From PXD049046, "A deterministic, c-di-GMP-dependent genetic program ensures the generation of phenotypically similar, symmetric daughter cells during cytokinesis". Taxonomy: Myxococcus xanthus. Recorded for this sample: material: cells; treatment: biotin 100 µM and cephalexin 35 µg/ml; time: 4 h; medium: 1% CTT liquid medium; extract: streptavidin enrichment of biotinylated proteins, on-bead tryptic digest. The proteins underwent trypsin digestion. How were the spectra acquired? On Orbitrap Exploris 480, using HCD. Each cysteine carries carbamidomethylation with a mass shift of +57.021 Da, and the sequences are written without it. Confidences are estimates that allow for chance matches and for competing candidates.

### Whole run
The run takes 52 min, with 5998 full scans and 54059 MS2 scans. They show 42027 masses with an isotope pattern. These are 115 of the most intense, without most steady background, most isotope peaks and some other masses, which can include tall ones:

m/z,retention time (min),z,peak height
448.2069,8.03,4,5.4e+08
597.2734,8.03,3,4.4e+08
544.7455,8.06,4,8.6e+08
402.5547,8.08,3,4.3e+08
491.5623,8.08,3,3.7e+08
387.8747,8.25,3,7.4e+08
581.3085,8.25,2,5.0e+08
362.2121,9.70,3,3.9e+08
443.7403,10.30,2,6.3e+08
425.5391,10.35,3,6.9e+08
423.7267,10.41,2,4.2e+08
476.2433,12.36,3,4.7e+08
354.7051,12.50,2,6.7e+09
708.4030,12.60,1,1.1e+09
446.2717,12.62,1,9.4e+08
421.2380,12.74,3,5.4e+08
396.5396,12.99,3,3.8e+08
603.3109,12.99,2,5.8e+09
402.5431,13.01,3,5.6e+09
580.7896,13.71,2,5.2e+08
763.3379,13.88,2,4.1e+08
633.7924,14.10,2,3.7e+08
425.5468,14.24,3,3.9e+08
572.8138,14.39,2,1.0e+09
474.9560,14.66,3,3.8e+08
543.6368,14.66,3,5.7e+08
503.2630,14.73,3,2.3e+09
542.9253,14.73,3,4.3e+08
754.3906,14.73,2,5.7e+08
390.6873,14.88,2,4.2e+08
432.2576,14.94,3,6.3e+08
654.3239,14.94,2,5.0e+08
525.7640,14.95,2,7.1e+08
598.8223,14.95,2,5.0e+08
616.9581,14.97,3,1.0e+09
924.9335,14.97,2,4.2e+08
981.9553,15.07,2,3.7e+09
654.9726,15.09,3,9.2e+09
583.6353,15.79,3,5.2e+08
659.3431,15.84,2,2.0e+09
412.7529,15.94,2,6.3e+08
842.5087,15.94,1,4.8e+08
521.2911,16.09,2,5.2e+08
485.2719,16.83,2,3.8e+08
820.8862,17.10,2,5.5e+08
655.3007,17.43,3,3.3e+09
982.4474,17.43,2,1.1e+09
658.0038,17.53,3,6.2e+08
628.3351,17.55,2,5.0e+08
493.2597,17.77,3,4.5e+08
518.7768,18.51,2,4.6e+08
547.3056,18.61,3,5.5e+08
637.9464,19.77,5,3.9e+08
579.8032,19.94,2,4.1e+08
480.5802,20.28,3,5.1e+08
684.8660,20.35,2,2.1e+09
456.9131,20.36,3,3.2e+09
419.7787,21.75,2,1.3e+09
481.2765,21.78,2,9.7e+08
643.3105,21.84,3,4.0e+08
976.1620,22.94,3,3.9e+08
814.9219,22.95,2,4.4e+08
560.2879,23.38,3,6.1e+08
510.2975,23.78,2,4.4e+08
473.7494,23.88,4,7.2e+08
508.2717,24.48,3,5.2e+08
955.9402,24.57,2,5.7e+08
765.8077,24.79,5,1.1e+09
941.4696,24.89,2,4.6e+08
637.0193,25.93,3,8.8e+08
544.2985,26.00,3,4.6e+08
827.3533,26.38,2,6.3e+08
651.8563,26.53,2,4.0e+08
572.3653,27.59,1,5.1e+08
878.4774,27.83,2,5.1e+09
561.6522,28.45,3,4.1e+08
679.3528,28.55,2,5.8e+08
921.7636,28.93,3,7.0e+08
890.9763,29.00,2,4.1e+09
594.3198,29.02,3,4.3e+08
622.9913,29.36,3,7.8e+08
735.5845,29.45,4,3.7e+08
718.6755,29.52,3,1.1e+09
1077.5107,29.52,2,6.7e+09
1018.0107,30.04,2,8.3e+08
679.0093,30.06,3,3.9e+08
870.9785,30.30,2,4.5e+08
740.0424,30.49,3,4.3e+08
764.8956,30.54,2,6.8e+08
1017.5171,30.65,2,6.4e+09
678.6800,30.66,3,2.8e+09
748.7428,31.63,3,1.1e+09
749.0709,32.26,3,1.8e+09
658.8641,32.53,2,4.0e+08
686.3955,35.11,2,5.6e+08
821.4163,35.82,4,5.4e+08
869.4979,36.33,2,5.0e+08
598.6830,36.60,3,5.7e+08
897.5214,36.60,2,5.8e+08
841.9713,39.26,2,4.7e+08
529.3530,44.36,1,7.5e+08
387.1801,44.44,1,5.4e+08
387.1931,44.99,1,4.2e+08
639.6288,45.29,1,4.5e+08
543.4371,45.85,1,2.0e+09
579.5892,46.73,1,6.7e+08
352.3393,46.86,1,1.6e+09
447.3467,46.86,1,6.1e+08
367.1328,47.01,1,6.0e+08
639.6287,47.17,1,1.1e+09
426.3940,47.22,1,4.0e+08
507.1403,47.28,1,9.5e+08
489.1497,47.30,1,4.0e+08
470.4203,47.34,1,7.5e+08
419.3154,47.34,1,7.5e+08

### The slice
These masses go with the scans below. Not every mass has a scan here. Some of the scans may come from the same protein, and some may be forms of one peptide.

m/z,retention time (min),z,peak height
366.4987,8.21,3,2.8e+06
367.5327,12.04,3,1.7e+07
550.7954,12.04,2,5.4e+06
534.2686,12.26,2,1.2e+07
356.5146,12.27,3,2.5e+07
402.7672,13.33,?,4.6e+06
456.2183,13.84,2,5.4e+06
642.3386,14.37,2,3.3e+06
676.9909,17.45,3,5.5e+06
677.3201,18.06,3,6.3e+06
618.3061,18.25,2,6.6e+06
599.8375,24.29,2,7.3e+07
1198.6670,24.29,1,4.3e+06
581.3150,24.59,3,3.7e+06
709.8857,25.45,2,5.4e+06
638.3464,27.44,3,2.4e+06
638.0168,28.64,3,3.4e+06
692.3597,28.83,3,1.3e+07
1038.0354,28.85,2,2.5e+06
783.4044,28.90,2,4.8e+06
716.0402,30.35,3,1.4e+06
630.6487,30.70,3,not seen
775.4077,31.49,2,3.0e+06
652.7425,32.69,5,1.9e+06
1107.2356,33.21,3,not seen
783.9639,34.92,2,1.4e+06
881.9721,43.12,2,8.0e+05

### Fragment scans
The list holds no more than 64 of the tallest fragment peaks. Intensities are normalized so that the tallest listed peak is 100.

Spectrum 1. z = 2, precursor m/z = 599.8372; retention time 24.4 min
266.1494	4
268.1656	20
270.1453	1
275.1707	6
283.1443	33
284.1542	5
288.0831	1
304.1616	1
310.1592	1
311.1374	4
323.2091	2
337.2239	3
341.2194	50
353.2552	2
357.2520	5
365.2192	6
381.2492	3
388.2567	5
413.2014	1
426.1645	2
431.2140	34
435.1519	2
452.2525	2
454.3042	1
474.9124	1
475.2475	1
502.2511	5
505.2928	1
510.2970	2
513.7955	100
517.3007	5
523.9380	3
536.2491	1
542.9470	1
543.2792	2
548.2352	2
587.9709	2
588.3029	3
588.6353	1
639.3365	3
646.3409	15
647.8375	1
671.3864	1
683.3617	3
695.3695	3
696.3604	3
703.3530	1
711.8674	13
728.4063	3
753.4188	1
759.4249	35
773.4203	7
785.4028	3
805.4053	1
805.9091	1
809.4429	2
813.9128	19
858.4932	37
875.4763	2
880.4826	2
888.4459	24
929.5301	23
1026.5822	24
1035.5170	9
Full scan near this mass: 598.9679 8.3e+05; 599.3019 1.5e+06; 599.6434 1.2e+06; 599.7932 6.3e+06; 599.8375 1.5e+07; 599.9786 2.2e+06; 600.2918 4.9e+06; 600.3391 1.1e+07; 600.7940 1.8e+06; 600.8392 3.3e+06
Explained peaks: y3 at 275.1707; y4 at 388.2567; y5 at 517.3007; y6 at 646.3409; y7 at 759.4249; y8 at 858.4932; y9 at 929.5301; y10 at 1026.5822; y10^2 at 513.7955; b3 at 270.1453; int(PAV) at 268.1656; int(PAVL) at 381.2492; int(PAVLEE) at 639.3365
What it could be:
#1 TAPAVLEELGAK | 0.99
Source protein: Phosphoglucosamine mutase (glmM, Q1D498)
Looks chimeric with: YFDGDFLPPK, charge 2, m/z 599.79; its peaks: b2 at 311.1374; y3 at 341.2194; b3 at 426.1645; y4 at 454.3042; y7 at 773.4203; y8 at 888.4459; y9 at 1035.5170

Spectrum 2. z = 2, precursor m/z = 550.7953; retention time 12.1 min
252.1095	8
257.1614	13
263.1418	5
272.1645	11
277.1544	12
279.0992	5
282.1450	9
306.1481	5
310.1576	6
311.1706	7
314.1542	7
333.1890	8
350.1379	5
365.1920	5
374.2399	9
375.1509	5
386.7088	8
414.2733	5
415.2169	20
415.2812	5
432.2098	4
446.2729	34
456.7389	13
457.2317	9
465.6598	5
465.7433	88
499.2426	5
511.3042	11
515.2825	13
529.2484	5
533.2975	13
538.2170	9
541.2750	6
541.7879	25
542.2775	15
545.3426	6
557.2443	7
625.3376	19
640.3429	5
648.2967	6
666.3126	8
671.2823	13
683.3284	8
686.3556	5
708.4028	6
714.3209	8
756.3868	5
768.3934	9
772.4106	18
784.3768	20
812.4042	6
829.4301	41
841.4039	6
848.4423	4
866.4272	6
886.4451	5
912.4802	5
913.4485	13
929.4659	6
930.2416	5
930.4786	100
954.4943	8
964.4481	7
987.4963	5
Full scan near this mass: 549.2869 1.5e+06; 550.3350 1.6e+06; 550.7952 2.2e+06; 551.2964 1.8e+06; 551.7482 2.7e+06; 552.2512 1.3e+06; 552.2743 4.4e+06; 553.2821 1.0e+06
Explained peaks: y3 at 374.2399; y4 at 511.3042; y5 at 625.3376; y6 at 772.4106; y6^2 at 386.7088; y7 at 829.4301; y7^2 at 415.2169; y8 at 930.4786; y8^2 at 465.7433; y9^2 at 515.2825; b3 at 272.1645; b8 at 841.4039; b9 at 954.4943; y7-17 at 812.4042; y8-18 at 912.4802; y8-17 at 913.4485; y8-18^2 at 456.7389; y8-17^2 at 457.2317; b4-18 at 311.1706; p-18^2 at 541.7879; p-17^2 at 542.2775; int(NH) at 252.1095; int(HNI) at 365.1920
What it could be:
#1 AVTGFNHNIK | 0.99
Source protein: Nickel-dependent hydrogenase large subunit (BHS09_28770, A0A4Y6DNH4)

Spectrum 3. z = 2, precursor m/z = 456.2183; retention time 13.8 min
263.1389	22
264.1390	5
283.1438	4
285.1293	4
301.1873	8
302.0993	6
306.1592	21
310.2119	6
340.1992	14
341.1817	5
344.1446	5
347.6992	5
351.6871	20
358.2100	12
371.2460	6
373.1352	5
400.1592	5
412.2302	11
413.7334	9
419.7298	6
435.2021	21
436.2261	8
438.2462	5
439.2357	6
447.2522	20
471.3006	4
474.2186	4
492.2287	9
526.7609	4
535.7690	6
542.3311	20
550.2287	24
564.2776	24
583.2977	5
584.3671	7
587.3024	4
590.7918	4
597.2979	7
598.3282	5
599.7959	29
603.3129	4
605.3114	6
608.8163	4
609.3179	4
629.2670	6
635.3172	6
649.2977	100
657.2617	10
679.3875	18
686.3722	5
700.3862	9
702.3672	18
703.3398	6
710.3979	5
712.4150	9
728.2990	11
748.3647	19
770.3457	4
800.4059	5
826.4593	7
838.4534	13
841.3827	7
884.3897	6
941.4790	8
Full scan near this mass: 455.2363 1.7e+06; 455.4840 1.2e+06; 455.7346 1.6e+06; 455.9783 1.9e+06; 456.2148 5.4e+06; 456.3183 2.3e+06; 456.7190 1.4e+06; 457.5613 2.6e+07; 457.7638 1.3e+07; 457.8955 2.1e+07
Explained peaks: y2 at 306.1592; y3 at 435.2021; y4 at 550.2287; y5 at 649.2977; y6 at 748.3647; b2 at 263.1389; int(VDE) at 344.1446
What it could be:
#1 YVVDEMR | 0.99
Source protein: Phosphoglucosamine mutase (glmM, Q1D498)

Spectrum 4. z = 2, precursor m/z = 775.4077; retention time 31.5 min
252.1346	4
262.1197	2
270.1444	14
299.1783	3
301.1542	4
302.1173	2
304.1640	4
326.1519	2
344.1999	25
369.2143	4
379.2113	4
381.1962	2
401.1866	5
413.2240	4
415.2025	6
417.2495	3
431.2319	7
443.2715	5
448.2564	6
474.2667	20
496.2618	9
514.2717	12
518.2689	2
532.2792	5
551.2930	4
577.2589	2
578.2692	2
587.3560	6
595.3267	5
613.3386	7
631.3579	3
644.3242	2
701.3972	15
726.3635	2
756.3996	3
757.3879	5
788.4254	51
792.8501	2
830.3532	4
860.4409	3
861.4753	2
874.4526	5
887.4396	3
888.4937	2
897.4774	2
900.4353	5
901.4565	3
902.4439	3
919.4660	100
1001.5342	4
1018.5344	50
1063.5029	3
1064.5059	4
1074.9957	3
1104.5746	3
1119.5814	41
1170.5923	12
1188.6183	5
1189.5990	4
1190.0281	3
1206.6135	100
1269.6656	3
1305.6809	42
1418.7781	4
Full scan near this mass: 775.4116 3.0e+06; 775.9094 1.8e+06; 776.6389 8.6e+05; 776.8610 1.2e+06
Explained peaks: y2 at 304.1640; y3 at 417.2495; y4 at 474.2667; y5 at 587.3560; y6 at 701.3972; y7 at 788.4254; y8 at 919.4660; y9 at 1018.5344; y10 at 1119.5814; y11 at 1206.6135; y12 at 1305.6809; y13 at 1418.7781; b3 at 344.1999; b4 at 431.2319; b5 at 532.2792; y8-18 at 901.4565; y8-17 at 902.4439; y10-18^2 at 551.2930; b4-18 at 413.2240; b5-18 at 514.2717; b6-18 at 613.3386
What it could be:
#1 MLVSTVMSNIGLER | 0.99
Source protein: Phosphoglucosamine mutase (glmM, Q1D498)

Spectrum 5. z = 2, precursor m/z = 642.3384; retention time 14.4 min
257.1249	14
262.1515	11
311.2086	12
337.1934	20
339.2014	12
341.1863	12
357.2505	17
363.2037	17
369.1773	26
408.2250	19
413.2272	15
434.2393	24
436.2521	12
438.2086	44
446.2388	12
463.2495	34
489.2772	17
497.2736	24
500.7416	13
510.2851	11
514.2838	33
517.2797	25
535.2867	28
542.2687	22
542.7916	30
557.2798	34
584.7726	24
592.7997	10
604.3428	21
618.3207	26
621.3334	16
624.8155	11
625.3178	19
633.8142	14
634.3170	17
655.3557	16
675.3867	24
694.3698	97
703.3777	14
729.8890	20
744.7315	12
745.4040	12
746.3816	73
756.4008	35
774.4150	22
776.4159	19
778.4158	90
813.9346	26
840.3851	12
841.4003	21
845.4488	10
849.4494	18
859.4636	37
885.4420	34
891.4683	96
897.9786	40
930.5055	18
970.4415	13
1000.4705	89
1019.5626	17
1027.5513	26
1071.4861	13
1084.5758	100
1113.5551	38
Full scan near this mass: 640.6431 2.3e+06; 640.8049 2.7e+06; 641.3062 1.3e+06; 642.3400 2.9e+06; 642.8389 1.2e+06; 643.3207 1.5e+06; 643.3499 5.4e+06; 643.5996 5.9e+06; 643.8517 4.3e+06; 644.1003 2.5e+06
Explained peaks: y2 at 262.1515; y4 at 489.2772; y5 at 618.3207; y6 at 746.3816; y7 at 859.4636; y8 at 930.5055; y9 at 1027.5513; y9^2 at 514.2838; y10 at 1084.5758; y10^2 at 542.7916; b3 at 257.1249; int(GPAL) at 339.2014
What it could be:
#1 AQGPALQENLSR | 0.99
Source protein: Non-ribosomal peptide synthetase (MXAN_4402, Q1D448)

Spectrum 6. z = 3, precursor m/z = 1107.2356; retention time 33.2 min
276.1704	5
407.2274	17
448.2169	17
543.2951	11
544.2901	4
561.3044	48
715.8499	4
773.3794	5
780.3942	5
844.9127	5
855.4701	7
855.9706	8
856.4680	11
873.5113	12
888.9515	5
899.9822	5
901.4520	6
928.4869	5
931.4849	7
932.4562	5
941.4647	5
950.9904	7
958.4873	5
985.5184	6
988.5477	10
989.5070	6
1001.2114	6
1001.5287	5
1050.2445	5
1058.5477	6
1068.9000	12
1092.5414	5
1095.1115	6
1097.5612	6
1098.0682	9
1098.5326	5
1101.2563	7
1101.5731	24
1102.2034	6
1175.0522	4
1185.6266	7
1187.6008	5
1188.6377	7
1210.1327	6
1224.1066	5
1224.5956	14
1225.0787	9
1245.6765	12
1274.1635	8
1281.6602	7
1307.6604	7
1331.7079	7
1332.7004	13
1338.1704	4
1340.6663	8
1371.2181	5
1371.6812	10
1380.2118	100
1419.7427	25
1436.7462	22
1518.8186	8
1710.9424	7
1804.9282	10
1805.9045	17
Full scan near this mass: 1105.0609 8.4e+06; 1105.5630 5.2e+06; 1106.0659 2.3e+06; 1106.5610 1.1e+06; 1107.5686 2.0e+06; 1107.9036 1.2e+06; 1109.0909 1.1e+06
Explained peaks: y8 at 873.5113; y9 at 988.5477; y11 at 1188.6377; y12 at 1245.6765; y13 at 1332.7004; y14 at 1419.7427; y15 at 1518.8186; y24^2 at 1274.1635; y26^2 at 1380.2118; y27^2 at 1436.7462; y30^3 at 1068.9000; b4 at 448.2169; b5 at 561.3044; b7 at 773.3794; b13^2 at 715.8499; b14^2 at 780.3942; b15^2 at 844.9127; b16^2 at 901.4520; b17^2 at 950.9904; b23^2 at 1224.1066; y26-18^2 at 1371.2181; y26-17^2 at 1371.6812; b5-18 at 543.2951; p-17^3 at 1101.5731; int(FK) at 276.1704
What it could be:
#1 DGFKLPDETEGKIEELVSSGSIDSIRPTATK | 0.90
Source protein: Phosphoglucosamine mutase (glmM, Q1D498)

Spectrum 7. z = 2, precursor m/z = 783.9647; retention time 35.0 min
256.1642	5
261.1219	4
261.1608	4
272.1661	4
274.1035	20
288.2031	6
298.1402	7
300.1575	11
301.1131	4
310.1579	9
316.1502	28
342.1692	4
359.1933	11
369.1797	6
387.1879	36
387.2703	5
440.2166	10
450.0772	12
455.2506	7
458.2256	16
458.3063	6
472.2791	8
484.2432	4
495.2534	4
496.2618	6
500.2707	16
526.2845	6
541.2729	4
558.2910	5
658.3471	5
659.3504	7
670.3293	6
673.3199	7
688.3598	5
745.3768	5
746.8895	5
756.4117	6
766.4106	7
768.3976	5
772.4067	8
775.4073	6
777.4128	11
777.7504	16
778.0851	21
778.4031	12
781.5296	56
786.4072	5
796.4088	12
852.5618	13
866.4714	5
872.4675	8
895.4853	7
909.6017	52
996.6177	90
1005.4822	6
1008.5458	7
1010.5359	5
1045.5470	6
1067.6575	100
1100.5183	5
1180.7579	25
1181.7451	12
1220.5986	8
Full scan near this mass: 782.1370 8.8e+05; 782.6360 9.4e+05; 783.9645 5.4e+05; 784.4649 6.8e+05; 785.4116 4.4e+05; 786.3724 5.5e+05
Explained peaks: y2 at 288.2031; y3 at 387.2703; y4 at 458.3063; y7 at 781.5296; y8 at 852.5618; y9 at 909.6017; y10 at 996.6177; y11 at 1067.6575; y12 at 1180.7579; b3 at 316.1502; b4 at 387.1879; b5 at 500.2707; b7 at 658.3471; b9 at 786.4072; b3-18 at 298.1402; b4-18 at 369.1797; b9-18 at 768.3976; a4 at 359.1933; a5 at 472.2791; int(ALA) at 256.1642; int(SDA) at 274.1035; int(DAL) at 300.1575
What it could be:
#1 LSDALASGAPILAVIR | 0.99
Source protein: Non-ribosomal peptide synthetase (MXAN_4402, Q1D448)

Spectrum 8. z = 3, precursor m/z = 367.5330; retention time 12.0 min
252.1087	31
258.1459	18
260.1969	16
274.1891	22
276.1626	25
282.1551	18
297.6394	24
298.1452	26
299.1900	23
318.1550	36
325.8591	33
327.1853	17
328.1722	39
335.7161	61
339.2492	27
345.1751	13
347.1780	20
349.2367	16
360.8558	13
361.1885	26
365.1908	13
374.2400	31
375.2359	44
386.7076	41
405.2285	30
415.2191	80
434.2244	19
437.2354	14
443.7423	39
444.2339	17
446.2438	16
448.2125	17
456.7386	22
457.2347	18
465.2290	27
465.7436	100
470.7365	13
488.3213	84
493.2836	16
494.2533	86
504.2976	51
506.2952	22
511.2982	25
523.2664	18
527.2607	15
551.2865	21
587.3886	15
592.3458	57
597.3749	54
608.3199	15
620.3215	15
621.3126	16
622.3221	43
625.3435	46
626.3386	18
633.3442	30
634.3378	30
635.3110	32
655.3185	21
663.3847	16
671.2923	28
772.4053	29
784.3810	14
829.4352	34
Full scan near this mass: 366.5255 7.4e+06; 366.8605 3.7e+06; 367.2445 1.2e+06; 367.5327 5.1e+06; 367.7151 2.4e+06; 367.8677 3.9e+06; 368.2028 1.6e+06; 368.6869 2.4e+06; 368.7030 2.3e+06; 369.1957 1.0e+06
The same neutral mass as scan 2, at another charge and at about the same time. The peaks in common include that scan's y3, y4, y5, y6, y6^2, y7, y7^2 and y8^2.
Explained peaks: y2 at 260.1969; y3 at 374.2400; y4 at 511.2982; y5 at 625.3435; y6 at 772.4053; y6^2 at 386.7076; y7 at 829.4352; y7^2 at 415.2191; y8^2 at 465.7436; y5-17 at 608.3199; y8-18^2 at 456.7386; y8-17^2 at 457.2347; int(VTG) at 258.1459; int(HNI) at 365.1908
What it could be:
#1 AVTGFNHNIK | 0.99
Source protein: Nickel-dependent hydrogenase large subunit (BHS09_28770, A0A4Y6DNH4)
Looks chimeric with: RGNHEVMVR, charge 3, m/z 366.53; its peaks: y2 at 274.1891; b3 at 328.1722; y3 at 405.2285; b4 at 465.2290; y4 at 504.2976

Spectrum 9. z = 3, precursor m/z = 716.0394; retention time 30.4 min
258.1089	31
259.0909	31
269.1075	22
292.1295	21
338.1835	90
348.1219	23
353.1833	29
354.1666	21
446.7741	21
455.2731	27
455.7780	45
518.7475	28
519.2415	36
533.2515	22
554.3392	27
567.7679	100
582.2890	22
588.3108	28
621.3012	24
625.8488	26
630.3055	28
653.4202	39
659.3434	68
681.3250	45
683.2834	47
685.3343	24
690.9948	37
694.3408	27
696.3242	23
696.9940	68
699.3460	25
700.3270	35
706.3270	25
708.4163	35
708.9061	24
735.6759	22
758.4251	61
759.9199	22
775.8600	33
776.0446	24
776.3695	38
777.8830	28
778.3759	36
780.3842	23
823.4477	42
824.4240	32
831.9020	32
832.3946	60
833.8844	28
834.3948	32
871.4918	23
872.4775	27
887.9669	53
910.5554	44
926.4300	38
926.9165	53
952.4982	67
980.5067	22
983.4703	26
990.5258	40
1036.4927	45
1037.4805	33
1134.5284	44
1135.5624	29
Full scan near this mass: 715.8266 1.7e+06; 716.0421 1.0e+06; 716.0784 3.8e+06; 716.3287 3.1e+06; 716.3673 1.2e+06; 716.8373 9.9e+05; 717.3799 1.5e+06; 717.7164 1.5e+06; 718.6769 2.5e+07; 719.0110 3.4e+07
Explained peaks: y2 at 338.1835; y5 at 681.3250; y6 at 780.3842; y8 at 990.5258; y12^2 at 708.4163; y14^2 at 823.4477; y15^2 at 887.9669; y16^2 at 952.4982; b3-18 at 354.1666
What it could be:
#1 ELEEETGLRVPLVDLDYR | 0.90
Source protein: Octanoyltransferase (lipB, Q9X6X4)

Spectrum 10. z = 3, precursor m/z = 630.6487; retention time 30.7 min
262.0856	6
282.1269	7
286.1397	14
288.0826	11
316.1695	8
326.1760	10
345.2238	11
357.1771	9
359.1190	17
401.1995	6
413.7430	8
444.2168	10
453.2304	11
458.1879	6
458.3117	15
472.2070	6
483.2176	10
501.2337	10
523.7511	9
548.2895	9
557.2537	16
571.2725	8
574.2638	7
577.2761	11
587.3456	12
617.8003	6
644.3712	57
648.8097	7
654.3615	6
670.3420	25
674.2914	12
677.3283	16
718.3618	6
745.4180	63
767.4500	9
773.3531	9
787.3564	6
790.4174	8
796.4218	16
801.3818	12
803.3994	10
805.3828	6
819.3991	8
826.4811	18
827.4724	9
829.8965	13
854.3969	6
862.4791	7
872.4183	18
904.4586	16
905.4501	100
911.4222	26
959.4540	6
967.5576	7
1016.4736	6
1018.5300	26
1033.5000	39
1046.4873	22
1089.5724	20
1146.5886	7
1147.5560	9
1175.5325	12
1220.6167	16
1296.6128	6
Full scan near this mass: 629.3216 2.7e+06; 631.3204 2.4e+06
Explained peaks: y3 at 345.2238; y4 at 458.3117; y5 at 587.3456; y6 at 644.3712; y7 at 745.4180; y8 at 905.4501; y8^2 at 453.2304; y9 at 1018.5300; y10 at 1089.5724; y11 at 1220.6167; b6 at 557.2537; b7 at 670.3420; b8 at 801.3818; b9 at 872.4183; y8-18^2 at 444.2168; b9-18 at 854.3969; int(CT) at 262.0856; int(DGD) at 288.0826; int(AIM) at 316.1695; int(GDAI) at 357.1771; int(DGDA) at 359.1190
What it could be:
#1 VVDGDAIMAICTGELVAR | 0.90
Source protein: Phosphoglucosamine mutase (glmM, Q1D498)

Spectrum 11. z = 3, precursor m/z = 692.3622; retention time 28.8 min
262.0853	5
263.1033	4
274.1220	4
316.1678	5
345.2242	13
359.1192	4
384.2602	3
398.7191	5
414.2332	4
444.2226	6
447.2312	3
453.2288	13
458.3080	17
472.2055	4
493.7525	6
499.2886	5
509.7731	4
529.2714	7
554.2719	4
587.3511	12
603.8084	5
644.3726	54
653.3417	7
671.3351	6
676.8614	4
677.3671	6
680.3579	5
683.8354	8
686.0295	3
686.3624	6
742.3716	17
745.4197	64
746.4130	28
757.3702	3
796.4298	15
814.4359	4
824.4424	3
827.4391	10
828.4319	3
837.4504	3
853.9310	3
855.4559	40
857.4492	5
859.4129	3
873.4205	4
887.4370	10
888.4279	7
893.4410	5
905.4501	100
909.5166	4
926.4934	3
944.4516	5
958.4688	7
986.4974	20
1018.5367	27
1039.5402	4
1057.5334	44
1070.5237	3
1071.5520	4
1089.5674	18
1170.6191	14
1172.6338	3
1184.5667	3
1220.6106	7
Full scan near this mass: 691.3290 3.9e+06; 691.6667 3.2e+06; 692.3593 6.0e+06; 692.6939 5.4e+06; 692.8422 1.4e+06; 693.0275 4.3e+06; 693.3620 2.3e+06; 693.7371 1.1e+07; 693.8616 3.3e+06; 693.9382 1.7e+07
Compared with scan 10, the neutral mass is about 185.14 Da heavier. The peaks in common include scan 10's y5, y6, y7, y8, y8^2, y9, y10 and y11.
Explained peaks: y3 at 345.2242; y4 at 458.3080; y5 at 587.3511; y6 at 644.3726; y7 at 745.4197; y8 at 905.4501; y8^2 at 453.2288; y9 at 1018.5367; y9^2 at 509.7731; y10 at 1089.5674; y11 at 1220.6106; b4 at 384.2602; b5 at 499.2886; b7 at 671.3351; b8 at 742.3716; b9 at 855.4559; b10 at 986.4974; b10^2 at 493.7525; b11 at 1057.5334; b11^2 at 529.2714; b12 at 1170.6191; y8-18 at 887.4370; y8-17 at 888.4279; y8-18^2 at 444.2226; y10-18 at 1071.5520; b9-18 at 837.4504; int(CT) at 262.0853; int(IC) at 274.1220; int(AIM) at 316.1678; int(DGDA) at 359.1192
What it could be:
#1 GKVVDGDAIMAICTGELVAR | 0.99
Source protein: Phosphoglucosamine mutase (glmM, Q1D498)

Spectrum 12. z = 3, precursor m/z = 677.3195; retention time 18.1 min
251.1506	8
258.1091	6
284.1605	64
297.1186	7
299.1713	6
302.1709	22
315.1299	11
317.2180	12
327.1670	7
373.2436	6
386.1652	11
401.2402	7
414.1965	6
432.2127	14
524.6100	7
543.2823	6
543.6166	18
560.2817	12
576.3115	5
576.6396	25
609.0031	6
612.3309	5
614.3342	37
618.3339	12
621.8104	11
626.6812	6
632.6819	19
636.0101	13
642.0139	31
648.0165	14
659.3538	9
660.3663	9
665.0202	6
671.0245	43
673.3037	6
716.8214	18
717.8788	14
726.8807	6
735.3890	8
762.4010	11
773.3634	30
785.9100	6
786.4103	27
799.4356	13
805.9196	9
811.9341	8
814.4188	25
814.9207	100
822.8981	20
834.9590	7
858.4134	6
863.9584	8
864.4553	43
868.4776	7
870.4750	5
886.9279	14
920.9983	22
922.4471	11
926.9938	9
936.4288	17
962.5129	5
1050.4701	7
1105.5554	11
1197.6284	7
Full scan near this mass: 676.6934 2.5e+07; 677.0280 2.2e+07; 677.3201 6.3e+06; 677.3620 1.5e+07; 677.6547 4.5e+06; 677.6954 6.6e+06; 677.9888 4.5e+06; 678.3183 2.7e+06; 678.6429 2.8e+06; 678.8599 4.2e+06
Explained peaks: y3 at 317.2180; y8 at 936.4288; y9 at 1050.4701; y12^2 at 673.3037; y13^2 at 716.8214; y14^2 at 773.3634; y15^2 at 822.8981; y16^2 at 858.4134; y17^2 at 886.9279; y18^2 at 922.4471; b3 at 258.1091; b4 at 315.1299; b5 at 386.1652; b4-18 at 297.1186
What it could be:
#1 ADAGAVISASHNPYEDN[Deamidated]GIK | 0.95
Source protein: Phosphoglucosamine mutase (glmM, Q1D498)

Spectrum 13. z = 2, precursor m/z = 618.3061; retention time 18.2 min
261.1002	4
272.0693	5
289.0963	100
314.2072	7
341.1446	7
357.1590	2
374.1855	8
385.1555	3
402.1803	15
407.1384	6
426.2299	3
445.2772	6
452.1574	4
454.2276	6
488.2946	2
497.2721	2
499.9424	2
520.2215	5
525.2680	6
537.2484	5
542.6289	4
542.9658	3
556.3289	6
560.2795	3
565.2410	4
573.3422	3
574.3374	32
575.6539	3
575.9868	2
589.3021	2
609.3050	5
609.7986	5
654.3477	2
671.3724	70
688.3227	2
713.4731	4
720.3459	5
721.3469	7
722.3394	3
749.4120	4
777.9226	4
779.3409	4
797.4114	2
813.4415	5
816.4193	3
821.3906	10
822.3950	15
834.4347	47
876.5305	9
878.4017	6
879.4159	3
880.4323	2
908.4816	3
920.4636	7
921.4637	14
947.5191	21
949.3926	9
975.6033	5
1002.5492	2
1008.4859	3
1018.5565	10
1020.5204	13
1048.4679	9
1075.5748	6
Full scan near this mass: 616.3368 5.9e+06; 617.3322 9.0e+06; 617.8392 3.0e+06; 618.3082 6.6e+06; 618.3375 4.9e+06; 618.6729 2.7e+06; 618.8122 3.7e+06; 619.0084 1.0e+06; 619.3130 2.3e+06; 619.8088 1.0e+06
Explained peaks: y4 at 445.2772; y6 at 671.3724; y7 at 834.4347; y8 at 947.5191; y9 at 1018.5565; y10 at 1075.5748; b3 at 289.0963; b4 at 402.1803; b5 at 565.2410; y3-17 at 314.2072; y6-17 at 654.3477; y7-18 at 816.4193; a3 at 261.1002; a4 at 374.1855; a5 at 537.2484; p-18^2 at 609.3050; p-17^2 at 609.7986; int(PEN) at 341.1446; int(PENL) at 454.2276; int(PENLA) at 525.2680
What it could be:
#1 CGALYPENLAK | 0.99
Source protein: Phosphoglucosamine mutase (glmM, Q1D498)

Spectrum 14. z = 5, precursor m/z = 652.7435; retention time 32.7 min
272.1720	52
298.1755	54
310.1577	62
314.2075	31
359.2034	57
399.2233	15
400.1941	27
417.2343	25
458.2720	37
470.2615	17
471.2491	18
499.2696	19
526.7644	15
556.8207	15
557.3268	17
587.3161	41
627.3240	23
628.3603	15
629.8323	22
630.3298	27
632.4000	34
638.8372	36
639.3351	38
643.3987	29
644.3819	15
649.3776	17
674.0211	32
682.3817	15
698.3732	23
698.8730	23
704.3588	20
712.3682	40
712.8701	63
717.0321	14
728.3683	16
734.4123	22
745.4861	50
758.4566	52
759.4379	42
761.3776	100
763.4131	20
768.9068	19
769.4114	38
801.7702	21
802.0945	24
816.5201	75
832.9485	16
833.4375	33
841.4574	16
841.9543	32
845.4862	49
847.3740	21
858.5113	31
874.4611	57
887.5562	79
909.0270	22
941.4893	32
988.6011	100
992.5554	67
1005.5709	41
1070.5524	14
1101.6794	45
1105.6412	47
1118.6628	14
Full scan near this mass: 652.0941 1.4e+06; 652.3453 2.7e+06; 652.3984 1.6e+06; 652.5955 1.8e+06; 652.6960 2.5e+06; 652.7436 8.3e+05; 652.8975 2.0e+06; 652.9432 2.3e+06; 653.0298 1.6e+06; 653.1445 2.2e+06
Explained peaks: y8 at 759.4379; y9 at 858.5113; y10 at 1005.5709; y11 at 1118.6628; y12^2 at 628.3603; y17^2 at 909.0270; y19^3 at 682.3817; y21^3 at 734.4123; y22^3 at 763.4131; y23^3 at 801.7702; b3 at 400.1941; b4 at 499.2696; b5 at 627.3240; b6 at 728.3683
What it could be:
#1 VYHVQTEDSGVNNPHIITHLFVGGNILASK | 0.90
Source protein: Nickel-dependent hydrogenase large subunit (BHS09_28770, A0A4Y6DNH4)

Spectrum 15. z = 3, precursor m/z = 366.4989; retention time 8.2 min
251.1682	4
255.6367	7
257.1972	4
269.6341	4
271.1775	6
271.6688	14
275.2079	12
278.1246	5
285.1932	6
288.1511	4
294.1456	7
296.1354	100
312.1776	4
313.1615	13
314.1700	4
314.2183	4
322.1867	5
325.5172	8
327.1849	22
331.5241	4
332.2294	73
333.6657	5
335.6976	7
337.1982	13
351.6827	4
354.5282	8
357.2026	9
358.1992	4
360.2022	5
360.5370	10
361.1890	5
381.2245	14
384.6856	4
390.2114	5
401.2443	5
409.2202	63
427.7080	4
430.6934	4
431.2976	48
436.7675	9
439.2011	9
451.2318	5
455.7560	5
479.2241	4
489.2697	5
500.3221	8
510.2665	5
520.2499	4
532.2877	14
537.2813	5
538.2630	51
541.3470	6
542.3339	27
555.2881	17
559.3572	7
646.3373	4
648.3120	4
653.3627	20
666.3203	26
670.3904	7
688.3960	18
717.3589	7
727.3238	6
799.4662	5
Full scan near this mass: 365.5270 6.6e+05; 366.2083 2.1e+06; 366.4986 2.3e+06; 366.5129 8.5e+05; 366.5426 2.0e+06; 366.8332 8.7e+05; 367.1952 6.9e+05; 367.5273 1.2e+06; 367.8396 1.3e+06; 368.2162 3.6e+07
Explained peaks: y4^2 at 288.1511; y5 at 646.3373; y6 at 717.3589; y7^2 at 439.2011; y7-17^2 at 430.6934
What it could be:
#1 GYCAAHYQK | 0.90
Source protein: Vegetative protein (vegA, P07935)

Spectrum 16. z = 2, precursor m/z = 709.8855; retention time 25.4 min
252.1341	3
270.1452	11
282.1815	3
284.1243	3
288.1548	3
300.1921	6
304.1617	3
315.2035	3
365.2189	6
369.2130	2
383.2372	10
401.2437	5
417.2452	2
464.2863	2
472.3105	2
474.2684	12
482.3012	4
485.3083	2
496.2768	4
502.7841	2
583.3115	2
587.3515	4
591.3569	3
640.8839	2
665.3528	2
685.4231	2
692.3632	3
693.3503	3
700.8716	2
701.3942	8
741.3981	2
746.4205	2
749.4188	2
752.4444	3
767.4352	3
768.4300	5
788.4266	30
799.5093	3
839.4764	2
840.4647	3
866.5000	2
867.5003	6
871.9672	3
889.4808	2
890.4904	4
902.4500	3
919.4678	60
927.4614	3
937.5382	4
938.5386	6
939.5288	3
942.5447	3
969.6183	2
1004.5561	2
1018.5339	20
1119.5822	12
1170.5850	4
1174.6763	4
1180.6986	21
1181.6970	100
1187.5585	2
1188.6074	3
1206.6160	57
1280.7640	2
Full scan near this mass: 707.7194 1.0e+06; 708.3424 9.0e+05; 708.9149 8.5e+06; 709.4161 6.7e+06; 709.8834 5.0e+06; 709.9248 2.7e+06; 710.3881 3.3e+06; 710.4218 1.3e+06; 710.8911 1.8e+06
Compared with scan 4, the neutral mass is about 131.04 Da lighter. The peaks in common include that scan's y4, y5, y6, y7, y8, y9, y10 and y11. Shifted by that mass: that scan's b4 to 300.1921 (b3 here), b5 to 401.2437 (b4 here).
Explained peaks: y2 at 304.1617; y3 at 417.2452; y4 at 474.2684; y5 at 587.3515; y6 at 701.3942; y7 at 788.4266; y8 at 919.4678; y9 at 1018.5339; y10 at 1119.5822; y11 at 1206.6160; b3 at 300.1921; b4 at 401.2437; y11-18 at 1188.6074; b3-18 at 282.1815; b5-18 at 482.3012; int(VST-18) at 270.1452; int(VST) at 288.1548
What it could be:
#1 LVSTVMSNIGLER | 0.99
Source protein: Phosphoglucosamine mutase (glmM, Q1D498)

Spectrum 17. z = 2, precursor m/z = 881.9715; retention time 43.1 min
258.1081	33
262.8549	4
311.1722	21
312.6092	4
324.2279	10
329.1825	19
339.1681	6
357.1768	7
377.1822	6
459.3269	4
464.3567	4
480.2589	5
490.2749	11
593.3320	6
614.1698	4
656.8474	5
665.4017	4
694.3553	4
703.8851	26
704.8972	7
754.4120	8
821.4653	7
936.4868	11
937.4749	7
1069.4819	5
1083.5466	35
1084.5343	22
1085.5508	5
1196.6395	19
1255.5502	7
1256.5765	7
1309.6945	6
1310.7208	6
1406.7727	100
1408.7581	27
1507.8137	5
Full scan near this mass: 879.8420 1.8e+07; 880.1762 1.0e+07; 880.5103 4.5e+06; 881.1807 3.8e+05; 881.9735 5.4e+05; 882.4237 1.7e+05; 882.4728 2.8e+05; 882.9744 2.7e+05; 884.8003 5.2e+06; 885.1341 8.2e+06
Explained peaks: y4 at 480.2589; y5 at 593.3320; y7 at 821.4653; y8 at 936.4868; y9 at 1083.5466; y10 at 1196.6395; y11 at 1309.6945; y12 at 1406.7727; y12^2 at 703.8851; b3 at 258.1081; b4 at 357.1768; b4-18 at 339.1681; a4 at 329.1825; int(PLI) at 324.2279
What it could be:
#1 EAGVPLIFDEVITGFR | 0.99
Source protein: Non-ribosomal peptide synthetase (MXAN_4402, Q1D448)

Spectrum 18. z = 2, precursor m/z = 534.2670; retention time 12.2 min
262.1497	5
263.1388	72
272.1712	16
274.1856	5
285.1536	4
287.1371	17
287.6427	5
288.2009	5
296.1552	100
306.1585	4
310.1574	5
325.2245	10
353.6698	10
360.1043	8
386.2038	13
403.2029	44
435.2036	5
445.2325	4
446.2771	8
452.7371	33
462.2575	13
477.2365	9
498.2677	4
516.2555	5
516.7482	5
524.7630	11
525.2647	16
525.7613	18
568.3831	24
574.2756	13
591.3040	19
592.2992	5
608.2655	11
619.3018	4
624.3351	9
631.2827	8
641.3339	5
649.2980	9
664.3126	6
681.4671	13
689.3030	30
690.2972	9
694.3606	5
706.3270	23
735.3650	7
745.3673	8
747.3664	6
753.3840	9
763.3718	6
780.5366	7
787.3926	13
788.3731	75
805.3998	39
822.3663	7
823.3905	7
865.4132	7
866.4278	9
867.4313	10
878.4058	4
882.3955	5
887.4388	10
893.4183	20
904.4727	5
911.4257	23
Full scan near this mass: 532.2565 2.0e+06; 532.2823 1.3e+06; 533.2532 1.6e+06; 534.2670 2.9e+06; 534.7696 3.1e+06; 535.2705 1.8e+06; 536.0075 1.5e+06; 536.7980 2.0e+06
Compared with scan 3, this peptide measures about 156.10 Da heavier. Shared peaks include scan 3's b2. Moved by the same mass: scan 3's y2 to 462.2575 (y3 here), y3 to 591.3040 (y4 here), y4 to 706.3270 (y5 here), y5 to 805.3998 (y6 here), y6 to 904.4727 (y7 here).
Explained peaks: y3 at 462.2575; y4 at 591.3040; y4^2 at 296.1552; y5 at 706.3270; y5^2 at 353.6698; y6 at 805.3998; y6^2 at 403.2029; y7 at 904.4727; y7^2 at 452.7371; b2 at 263.1388; b4 at 477.2365; b7 at 893.4183; y3-17 at 445.2325; y4-17 at 574.2756; y4-17^2 at 287.6427; y5-17 at 689.3030; y6-18 at 787.3926; y6-17 at 788.3731; y7-17 at 887.4388; p-18^2 at 525.2647; p-17^2 at 525.7613
What it could be:
#1 YVVDEMRR | 0.99
Source protein: Phosphoglucosamine mutase (glmM, Q1D498)

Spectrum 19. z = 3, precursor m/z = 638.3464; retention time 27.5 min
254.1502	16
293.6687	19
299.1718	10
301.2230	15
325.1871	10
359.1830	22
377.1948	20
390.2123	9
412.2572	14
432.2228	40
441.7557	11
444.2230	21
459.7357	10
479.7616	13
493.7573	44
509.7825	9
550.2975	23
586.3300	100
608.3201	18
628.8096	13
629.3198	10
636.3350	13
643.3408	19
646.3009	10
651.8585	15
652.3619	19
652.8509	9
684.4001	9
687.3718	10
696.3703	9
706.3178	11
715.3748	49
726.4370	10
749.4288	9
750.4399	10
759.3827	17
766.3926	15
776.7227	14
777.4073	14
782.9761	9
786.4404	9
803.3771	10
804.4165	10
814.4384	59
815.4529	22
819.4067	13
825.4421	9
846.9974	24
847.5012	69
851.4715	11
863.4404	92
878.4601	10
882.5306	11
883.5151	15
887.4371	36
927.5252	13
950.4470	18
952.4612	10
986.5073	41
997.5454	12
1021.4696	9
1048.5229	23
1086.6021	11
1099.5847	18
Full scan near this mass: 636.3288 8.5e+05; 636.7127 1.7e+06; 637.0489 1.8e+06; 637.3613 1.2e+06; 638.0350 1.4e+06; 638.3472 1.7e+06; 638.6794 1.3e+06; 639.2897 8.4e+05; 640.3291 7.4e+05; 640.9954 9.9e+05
Explained peaks: y3 at 390.2123; y5 at 586.3300; y5^2 at 293.6687; y6 at 715.3748; y7 at 814.4384; y8 at 927.5252; b5 at 646.3009; b6 at 759.3827; b8 at 887.4371; b8^2 at 444.2230; b9 at 986.5073; b9^2 at 493.7573; b10 at 1099.5847; b10^2 at 550.2975; y15-17^2 at 815.4529; int(PVQ) at 325.1871
What it could be:
#1 EHLHELAGVLVEPVQSR | 0.99
Source protein: Non-ribosomal peptide synthetase (MXAN_4402, Q1D448)

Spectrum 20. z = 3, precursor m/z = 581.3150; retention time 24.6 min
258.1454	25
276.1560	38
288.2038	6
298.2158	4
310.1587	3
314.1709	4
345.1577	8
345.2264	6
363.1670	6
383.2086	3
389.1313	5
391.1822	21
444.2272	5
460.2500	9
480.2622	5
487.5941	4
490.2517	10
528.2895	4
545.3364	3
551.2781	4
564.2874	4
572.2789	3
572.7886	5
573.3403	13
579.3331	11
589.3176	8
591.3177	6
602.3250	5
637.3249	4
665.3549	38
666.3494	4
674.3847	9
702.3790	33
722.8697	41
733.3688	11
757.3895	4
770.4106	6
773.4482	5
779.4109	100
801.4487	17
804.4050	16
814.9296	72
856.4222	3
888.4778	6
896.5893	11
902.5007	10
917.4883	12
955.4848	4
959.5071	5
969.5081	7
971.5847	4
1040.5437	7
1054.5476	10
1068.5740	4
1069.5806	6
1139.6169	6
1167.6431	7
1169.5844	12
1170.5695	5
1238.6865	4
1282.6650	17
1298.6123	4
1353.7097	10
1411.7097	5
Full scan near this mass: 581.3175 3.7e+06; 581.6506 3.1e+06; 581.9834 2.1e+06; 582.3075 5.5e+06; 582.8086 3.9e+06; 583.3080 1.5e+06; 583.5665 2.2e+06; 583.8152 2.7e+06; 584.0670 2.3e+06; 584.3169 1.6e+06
Explained peaks: y2 at 276.1560; y3 at 391.1822; y4 at 490.2517; y5 at 589.3176; y8 at 971.5847; y10^2 at 579.3331; y12^2 at 665.3549; y13^2 at 722.8697; y14^2 at 779.4109; y15^2 at 814.9296; b3 at 298.2158; b10 at 1040.5437; y2-18 at 258.1454; y9-17 at 1069.5806; y14-18^2 at 770.4106; int(VVD) at 314.1709
What it could be:
#1 IALDGDADRLIVVDEK | 0.99
Source protein: Phosphoglucosamine mutase (glmM, Q1D498)

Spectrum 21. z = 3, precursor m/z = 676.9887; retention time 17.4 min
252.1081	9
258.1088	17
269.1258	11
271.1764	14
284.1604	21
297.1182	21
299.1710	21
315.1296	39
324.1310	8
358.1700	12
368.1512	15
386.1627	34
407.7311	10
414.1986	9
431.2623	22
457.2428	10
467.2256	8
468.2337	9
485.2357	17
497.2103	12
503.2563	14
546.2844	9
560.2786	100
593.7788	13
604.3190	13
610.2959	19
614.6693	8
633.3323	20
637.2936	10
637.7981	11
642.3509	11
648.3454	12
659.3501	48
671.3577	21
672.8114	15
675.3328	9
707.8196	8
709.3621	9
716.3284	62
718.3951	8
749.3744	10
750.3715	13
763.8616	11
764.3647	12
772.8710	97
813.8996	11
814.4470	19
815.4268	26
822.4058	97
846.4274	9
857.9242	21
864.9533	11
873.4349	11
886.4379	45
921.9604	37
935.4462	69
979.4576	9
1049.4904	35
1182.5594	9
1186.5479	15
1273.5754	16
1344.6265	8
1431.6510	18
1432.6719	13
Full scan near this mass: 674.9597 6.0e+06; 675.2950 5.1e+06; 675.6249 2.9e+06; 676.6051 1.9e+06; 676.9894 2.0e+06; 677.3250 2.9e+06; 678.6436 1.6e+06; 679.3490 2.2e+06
Against scan 12, this peptide measures about 0.99 Da lighter. Recurring here: scan 12's b3, b4 and b5. Moved by the same mass, divided by the ion's charge: scan 12's y8 to 935.4462, y9 to 1049.4904, y12^2 to 672.8114, y13^2 to 716.3284, y14^2 to 772.8710.
Explained peaks: y4 at 431.2623; y5 at 546.2844; y6 at 675.3328; y8 at 935.4462; y9 at 1049.4904; y10 at 1186.5479; y10^2 at 593.7788; y11 at 1273.5754; y11^2 at 637.2936; y12 at 1344.6265; y12^2 at 672.8114; y13 at 1431.6510; y13^2 at 716.3284; y14^2 at 772.8710; y15^2 at 822.4058; y16^2 at 857.9242; y17^2 at 886.4379; y18^2 at 921.9604; y19^2 at 979.4576; b3 at 258.1088; b4 at 315.1296; b5 at 386.1627; b6 at 485.2357; y13-17^2 at 707.8196; y14-18^2 at 763.8616; y14-17^2 at 764.3647; y15-17^2 at 813.8996; b4-18 at 297.1182; b6-18 at 467.2256; a5 at 358.1700; a6 at 457.2428; int(HN) at 252.1081; int(AGAV) at 299.1710; y11^2+i at 637.7981
What it could be:
#1 ADAGAVISASHNPYEDNGIK | 0.99
Source protein: Phosphoglucosamine mutase (glmM, Q1D498)

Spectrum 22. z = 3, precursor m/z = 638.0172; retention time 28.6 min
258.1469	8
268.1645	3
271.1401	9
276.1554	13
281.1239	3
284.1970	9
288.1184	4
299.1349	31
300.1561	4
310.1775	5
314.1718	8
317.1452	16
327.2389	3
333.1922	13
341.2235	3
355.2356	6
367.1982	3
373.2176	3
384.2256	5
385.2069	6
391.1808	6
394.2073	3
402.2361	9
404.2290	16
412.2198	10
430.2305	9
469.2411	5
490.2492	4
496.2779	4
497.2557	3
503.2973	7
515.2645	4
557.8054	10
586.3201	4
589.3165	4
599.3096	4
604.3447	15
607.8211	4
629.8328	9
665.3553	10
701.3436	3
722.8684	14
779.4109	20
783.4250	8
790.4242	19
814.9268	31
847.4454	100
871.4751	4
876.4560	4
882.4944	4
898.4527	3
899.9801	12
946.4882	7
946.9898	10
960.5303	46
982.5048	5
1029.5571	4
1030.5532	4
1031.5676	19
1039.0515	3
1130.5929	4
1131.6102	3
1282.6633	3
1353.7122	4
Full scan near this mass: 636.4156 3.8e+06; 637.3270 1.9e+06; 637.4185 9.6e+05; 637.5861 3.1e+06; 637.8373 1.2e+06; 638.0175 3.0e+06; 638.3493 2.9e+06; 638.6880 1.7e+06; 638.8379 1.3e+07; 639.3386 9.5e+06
Against scan 20, the neutral mass is about 170.11 Da heavier. Shared peaks include scan 20's y2, y3, y4, y5, y12^2, y13^2, y14^2 and y15^2.
Explained peaks: y2 at 276.1554; y3 at 391.1808; y4 at 490.2492; y5 at 589.3165; y12^2 at 665.3553; y13^2 at 722.8684; y14^2 at 779.4109; y15^2 at 814.9268; y16^2 at 871.4751; y17^2 at 899.9801; b3 at 284.1970; b4 at 355.2356; y2-18 at 258.1469; a4 at 327.2389; int(ALD) at 300.1561; int(VVD) at 314.1718
What it could be:
#1 LGIALDGDADRLIVVDEK | 0.99
Source protein: Phosphoglucosamine mutase (glmM, Q1D498)

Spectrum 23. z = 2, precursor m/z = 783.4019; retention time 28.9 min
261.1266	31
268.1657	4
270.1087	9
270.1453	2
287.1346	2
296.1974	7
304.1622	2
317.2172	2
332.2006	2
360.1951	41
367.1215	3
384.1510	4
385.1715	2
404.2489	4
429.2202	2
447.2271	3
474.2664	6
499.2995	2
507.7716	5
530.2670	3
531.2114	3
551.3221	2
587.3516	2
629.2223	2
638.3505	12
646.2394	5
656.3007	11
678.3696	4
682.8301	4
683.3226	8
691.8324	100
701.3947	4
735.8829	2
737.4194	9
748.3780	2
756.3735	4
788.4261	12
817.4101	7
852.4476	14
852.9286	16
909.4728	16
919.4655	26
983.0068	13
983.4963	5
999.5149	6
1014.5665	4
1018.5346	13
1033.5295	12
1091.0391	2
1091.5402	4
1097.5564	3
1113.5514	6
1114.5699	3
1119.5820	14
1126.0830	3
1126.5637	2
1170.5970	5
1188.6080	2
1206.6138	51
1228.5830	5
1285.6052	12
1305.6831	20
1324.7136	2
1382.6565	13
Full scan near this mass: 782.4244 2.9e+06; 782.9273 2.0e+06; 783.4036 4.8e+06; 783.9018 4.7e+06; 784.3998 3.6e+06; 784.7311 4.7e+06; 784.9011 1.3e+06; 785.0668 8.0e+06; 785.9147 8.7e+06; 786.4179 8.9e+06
Relative to scan 4, this peptide measures about 15.99 Da heavier. The peaks in common include that scan's y5, y6, y7, y8, y9, y10, y11 and y12. Moved by the same mass: that scan's b3 to 360.1951, b4 to 447.2271.
Explained peaks: y2 at 304.1622; y4 at 474.2664; y5 at 587.3516; y6 at 701.3947; y7 at 788.4261; y8 at 919.4655; y9 at 1018.5346; y10 at 1119.5820; y11 at 1206.6138; y12 at 1305.6831; b2 at 261.1266; b3 at 360.1951; b4 at 447.2271; y2-17 at 287.1346; y11-18 at 1188.6080; b3-64 at 296.1974; b4-18 at 429.2202; b5-18 at 530.2670; a3 at 332.2006
What it could be:
#1 M[Oxidation]LVSTVMSNIGLER | 0.99
Source protein: Phosphoglucosamine mutase (glmM, Q1D498)

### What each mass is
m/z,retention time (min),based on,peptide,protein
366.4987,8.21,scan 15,GYCAAHYQK,vegA
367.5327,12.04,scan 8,AVTGFNHNIK,Nickel-dependent hydrogenase large subunit (A0A4Y6DNH4)
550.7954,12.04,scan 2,AVTGFNHNIK,Nickel-dependent hydrogenase large subunit (A0A4Y6DNH4)
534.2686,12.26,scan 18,YVVDEMRR,glmM
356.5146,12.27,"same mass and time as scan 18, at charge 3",YVVDEMRR,glmM
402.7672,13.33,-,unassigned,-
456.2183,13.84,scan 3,YVVDEMR,glmM
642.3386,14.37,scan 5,AQGPALQENLSR,Non-ribosomal peptide synthetase (Q1D448)
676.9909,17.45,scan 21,ADAGAVISASHNPYEDNGIK,glmM
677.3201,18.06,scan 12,ADAGAVISASHNPYEDN[Deamidated]GIK,glmM
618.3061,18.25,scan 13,CGALYPENLAK,glmM
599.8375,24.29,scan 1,TAPAVLEELGAK,glmM
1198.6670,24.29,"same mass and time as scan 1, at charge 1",TAPAVLEELGAK,glmM
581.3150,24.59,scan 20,IALDGDADRLIVVDEK,glmM
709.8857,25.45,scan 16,LVSTVMSNIGLER,glmM
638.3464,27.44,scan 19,EHLHELAGVLVEPVQSR,Non-ribosomal peptide synthetase (Q1D448)
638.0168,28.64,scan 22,LGIALDGDADRLIVVDEK,glmM
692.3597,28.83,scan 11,GKVVDGDAIMAICTGELVAR,glmM
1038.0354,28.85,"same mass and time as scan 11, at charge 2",GKVVDGDAIMAICTGELVAR,glmM
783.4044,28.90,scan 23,M[Oxidation]LVSTVMSNIGLER,glmM
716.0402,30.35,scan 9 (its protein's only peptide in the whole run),ELEEETGLRVPLVDLDYR,lipB (rests on one peptide)
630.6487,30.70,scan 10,VVDGDAIMAICTGELVAR,glmM
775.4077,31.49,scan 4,MLVSTVMSNIGLER,glmM
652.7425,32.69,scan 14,VYHVQTEDSGVNNPHIITHLFVGGNILASK,Nickel-dependent hydrogenase large subunit (A0A4Y6DNH4)
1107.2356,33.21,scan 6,DGFKLPDETEGKIEELVSSGSIDSIRPTATK,glmM
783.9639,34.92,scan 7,LSDALASGAPILAVIR,Non-ribosomal peptide synthetase (Q1D448)
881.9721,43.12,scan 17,EAGVPLIFDEVITGFR,Non-ribosomal peptide synthetase (Q1D448)

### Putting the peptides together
- Scans 1, 3, 4, 6, 10, 11, 12, 13, 16, 18, 20, 21, 22 and 23: 12 peptides of Phosphoglucosamine mutase (glmM, Q1D498). These scans cover residues 100-119, 124-154, 199-210, 227-237, 246-283, 290-303 and 321-328 of its 458 residues.
- Scans 2, 8 and 14: 2 peptides of Nickel-dependent hydrogenase large subunit (BHS09_28770, A0A4Y6DNH4). These scans cover residues 8-17 and 22-51 of its 188 residues.
- Scans 5, 7, 17 and 19: 4 peptides of Non-ribosomal peptide synthetase (MXAN_4402, Q1D448). These scans cover residues 364-379, 1413-1429, 1448-1463 and 1548-1559 of its 2742 residues.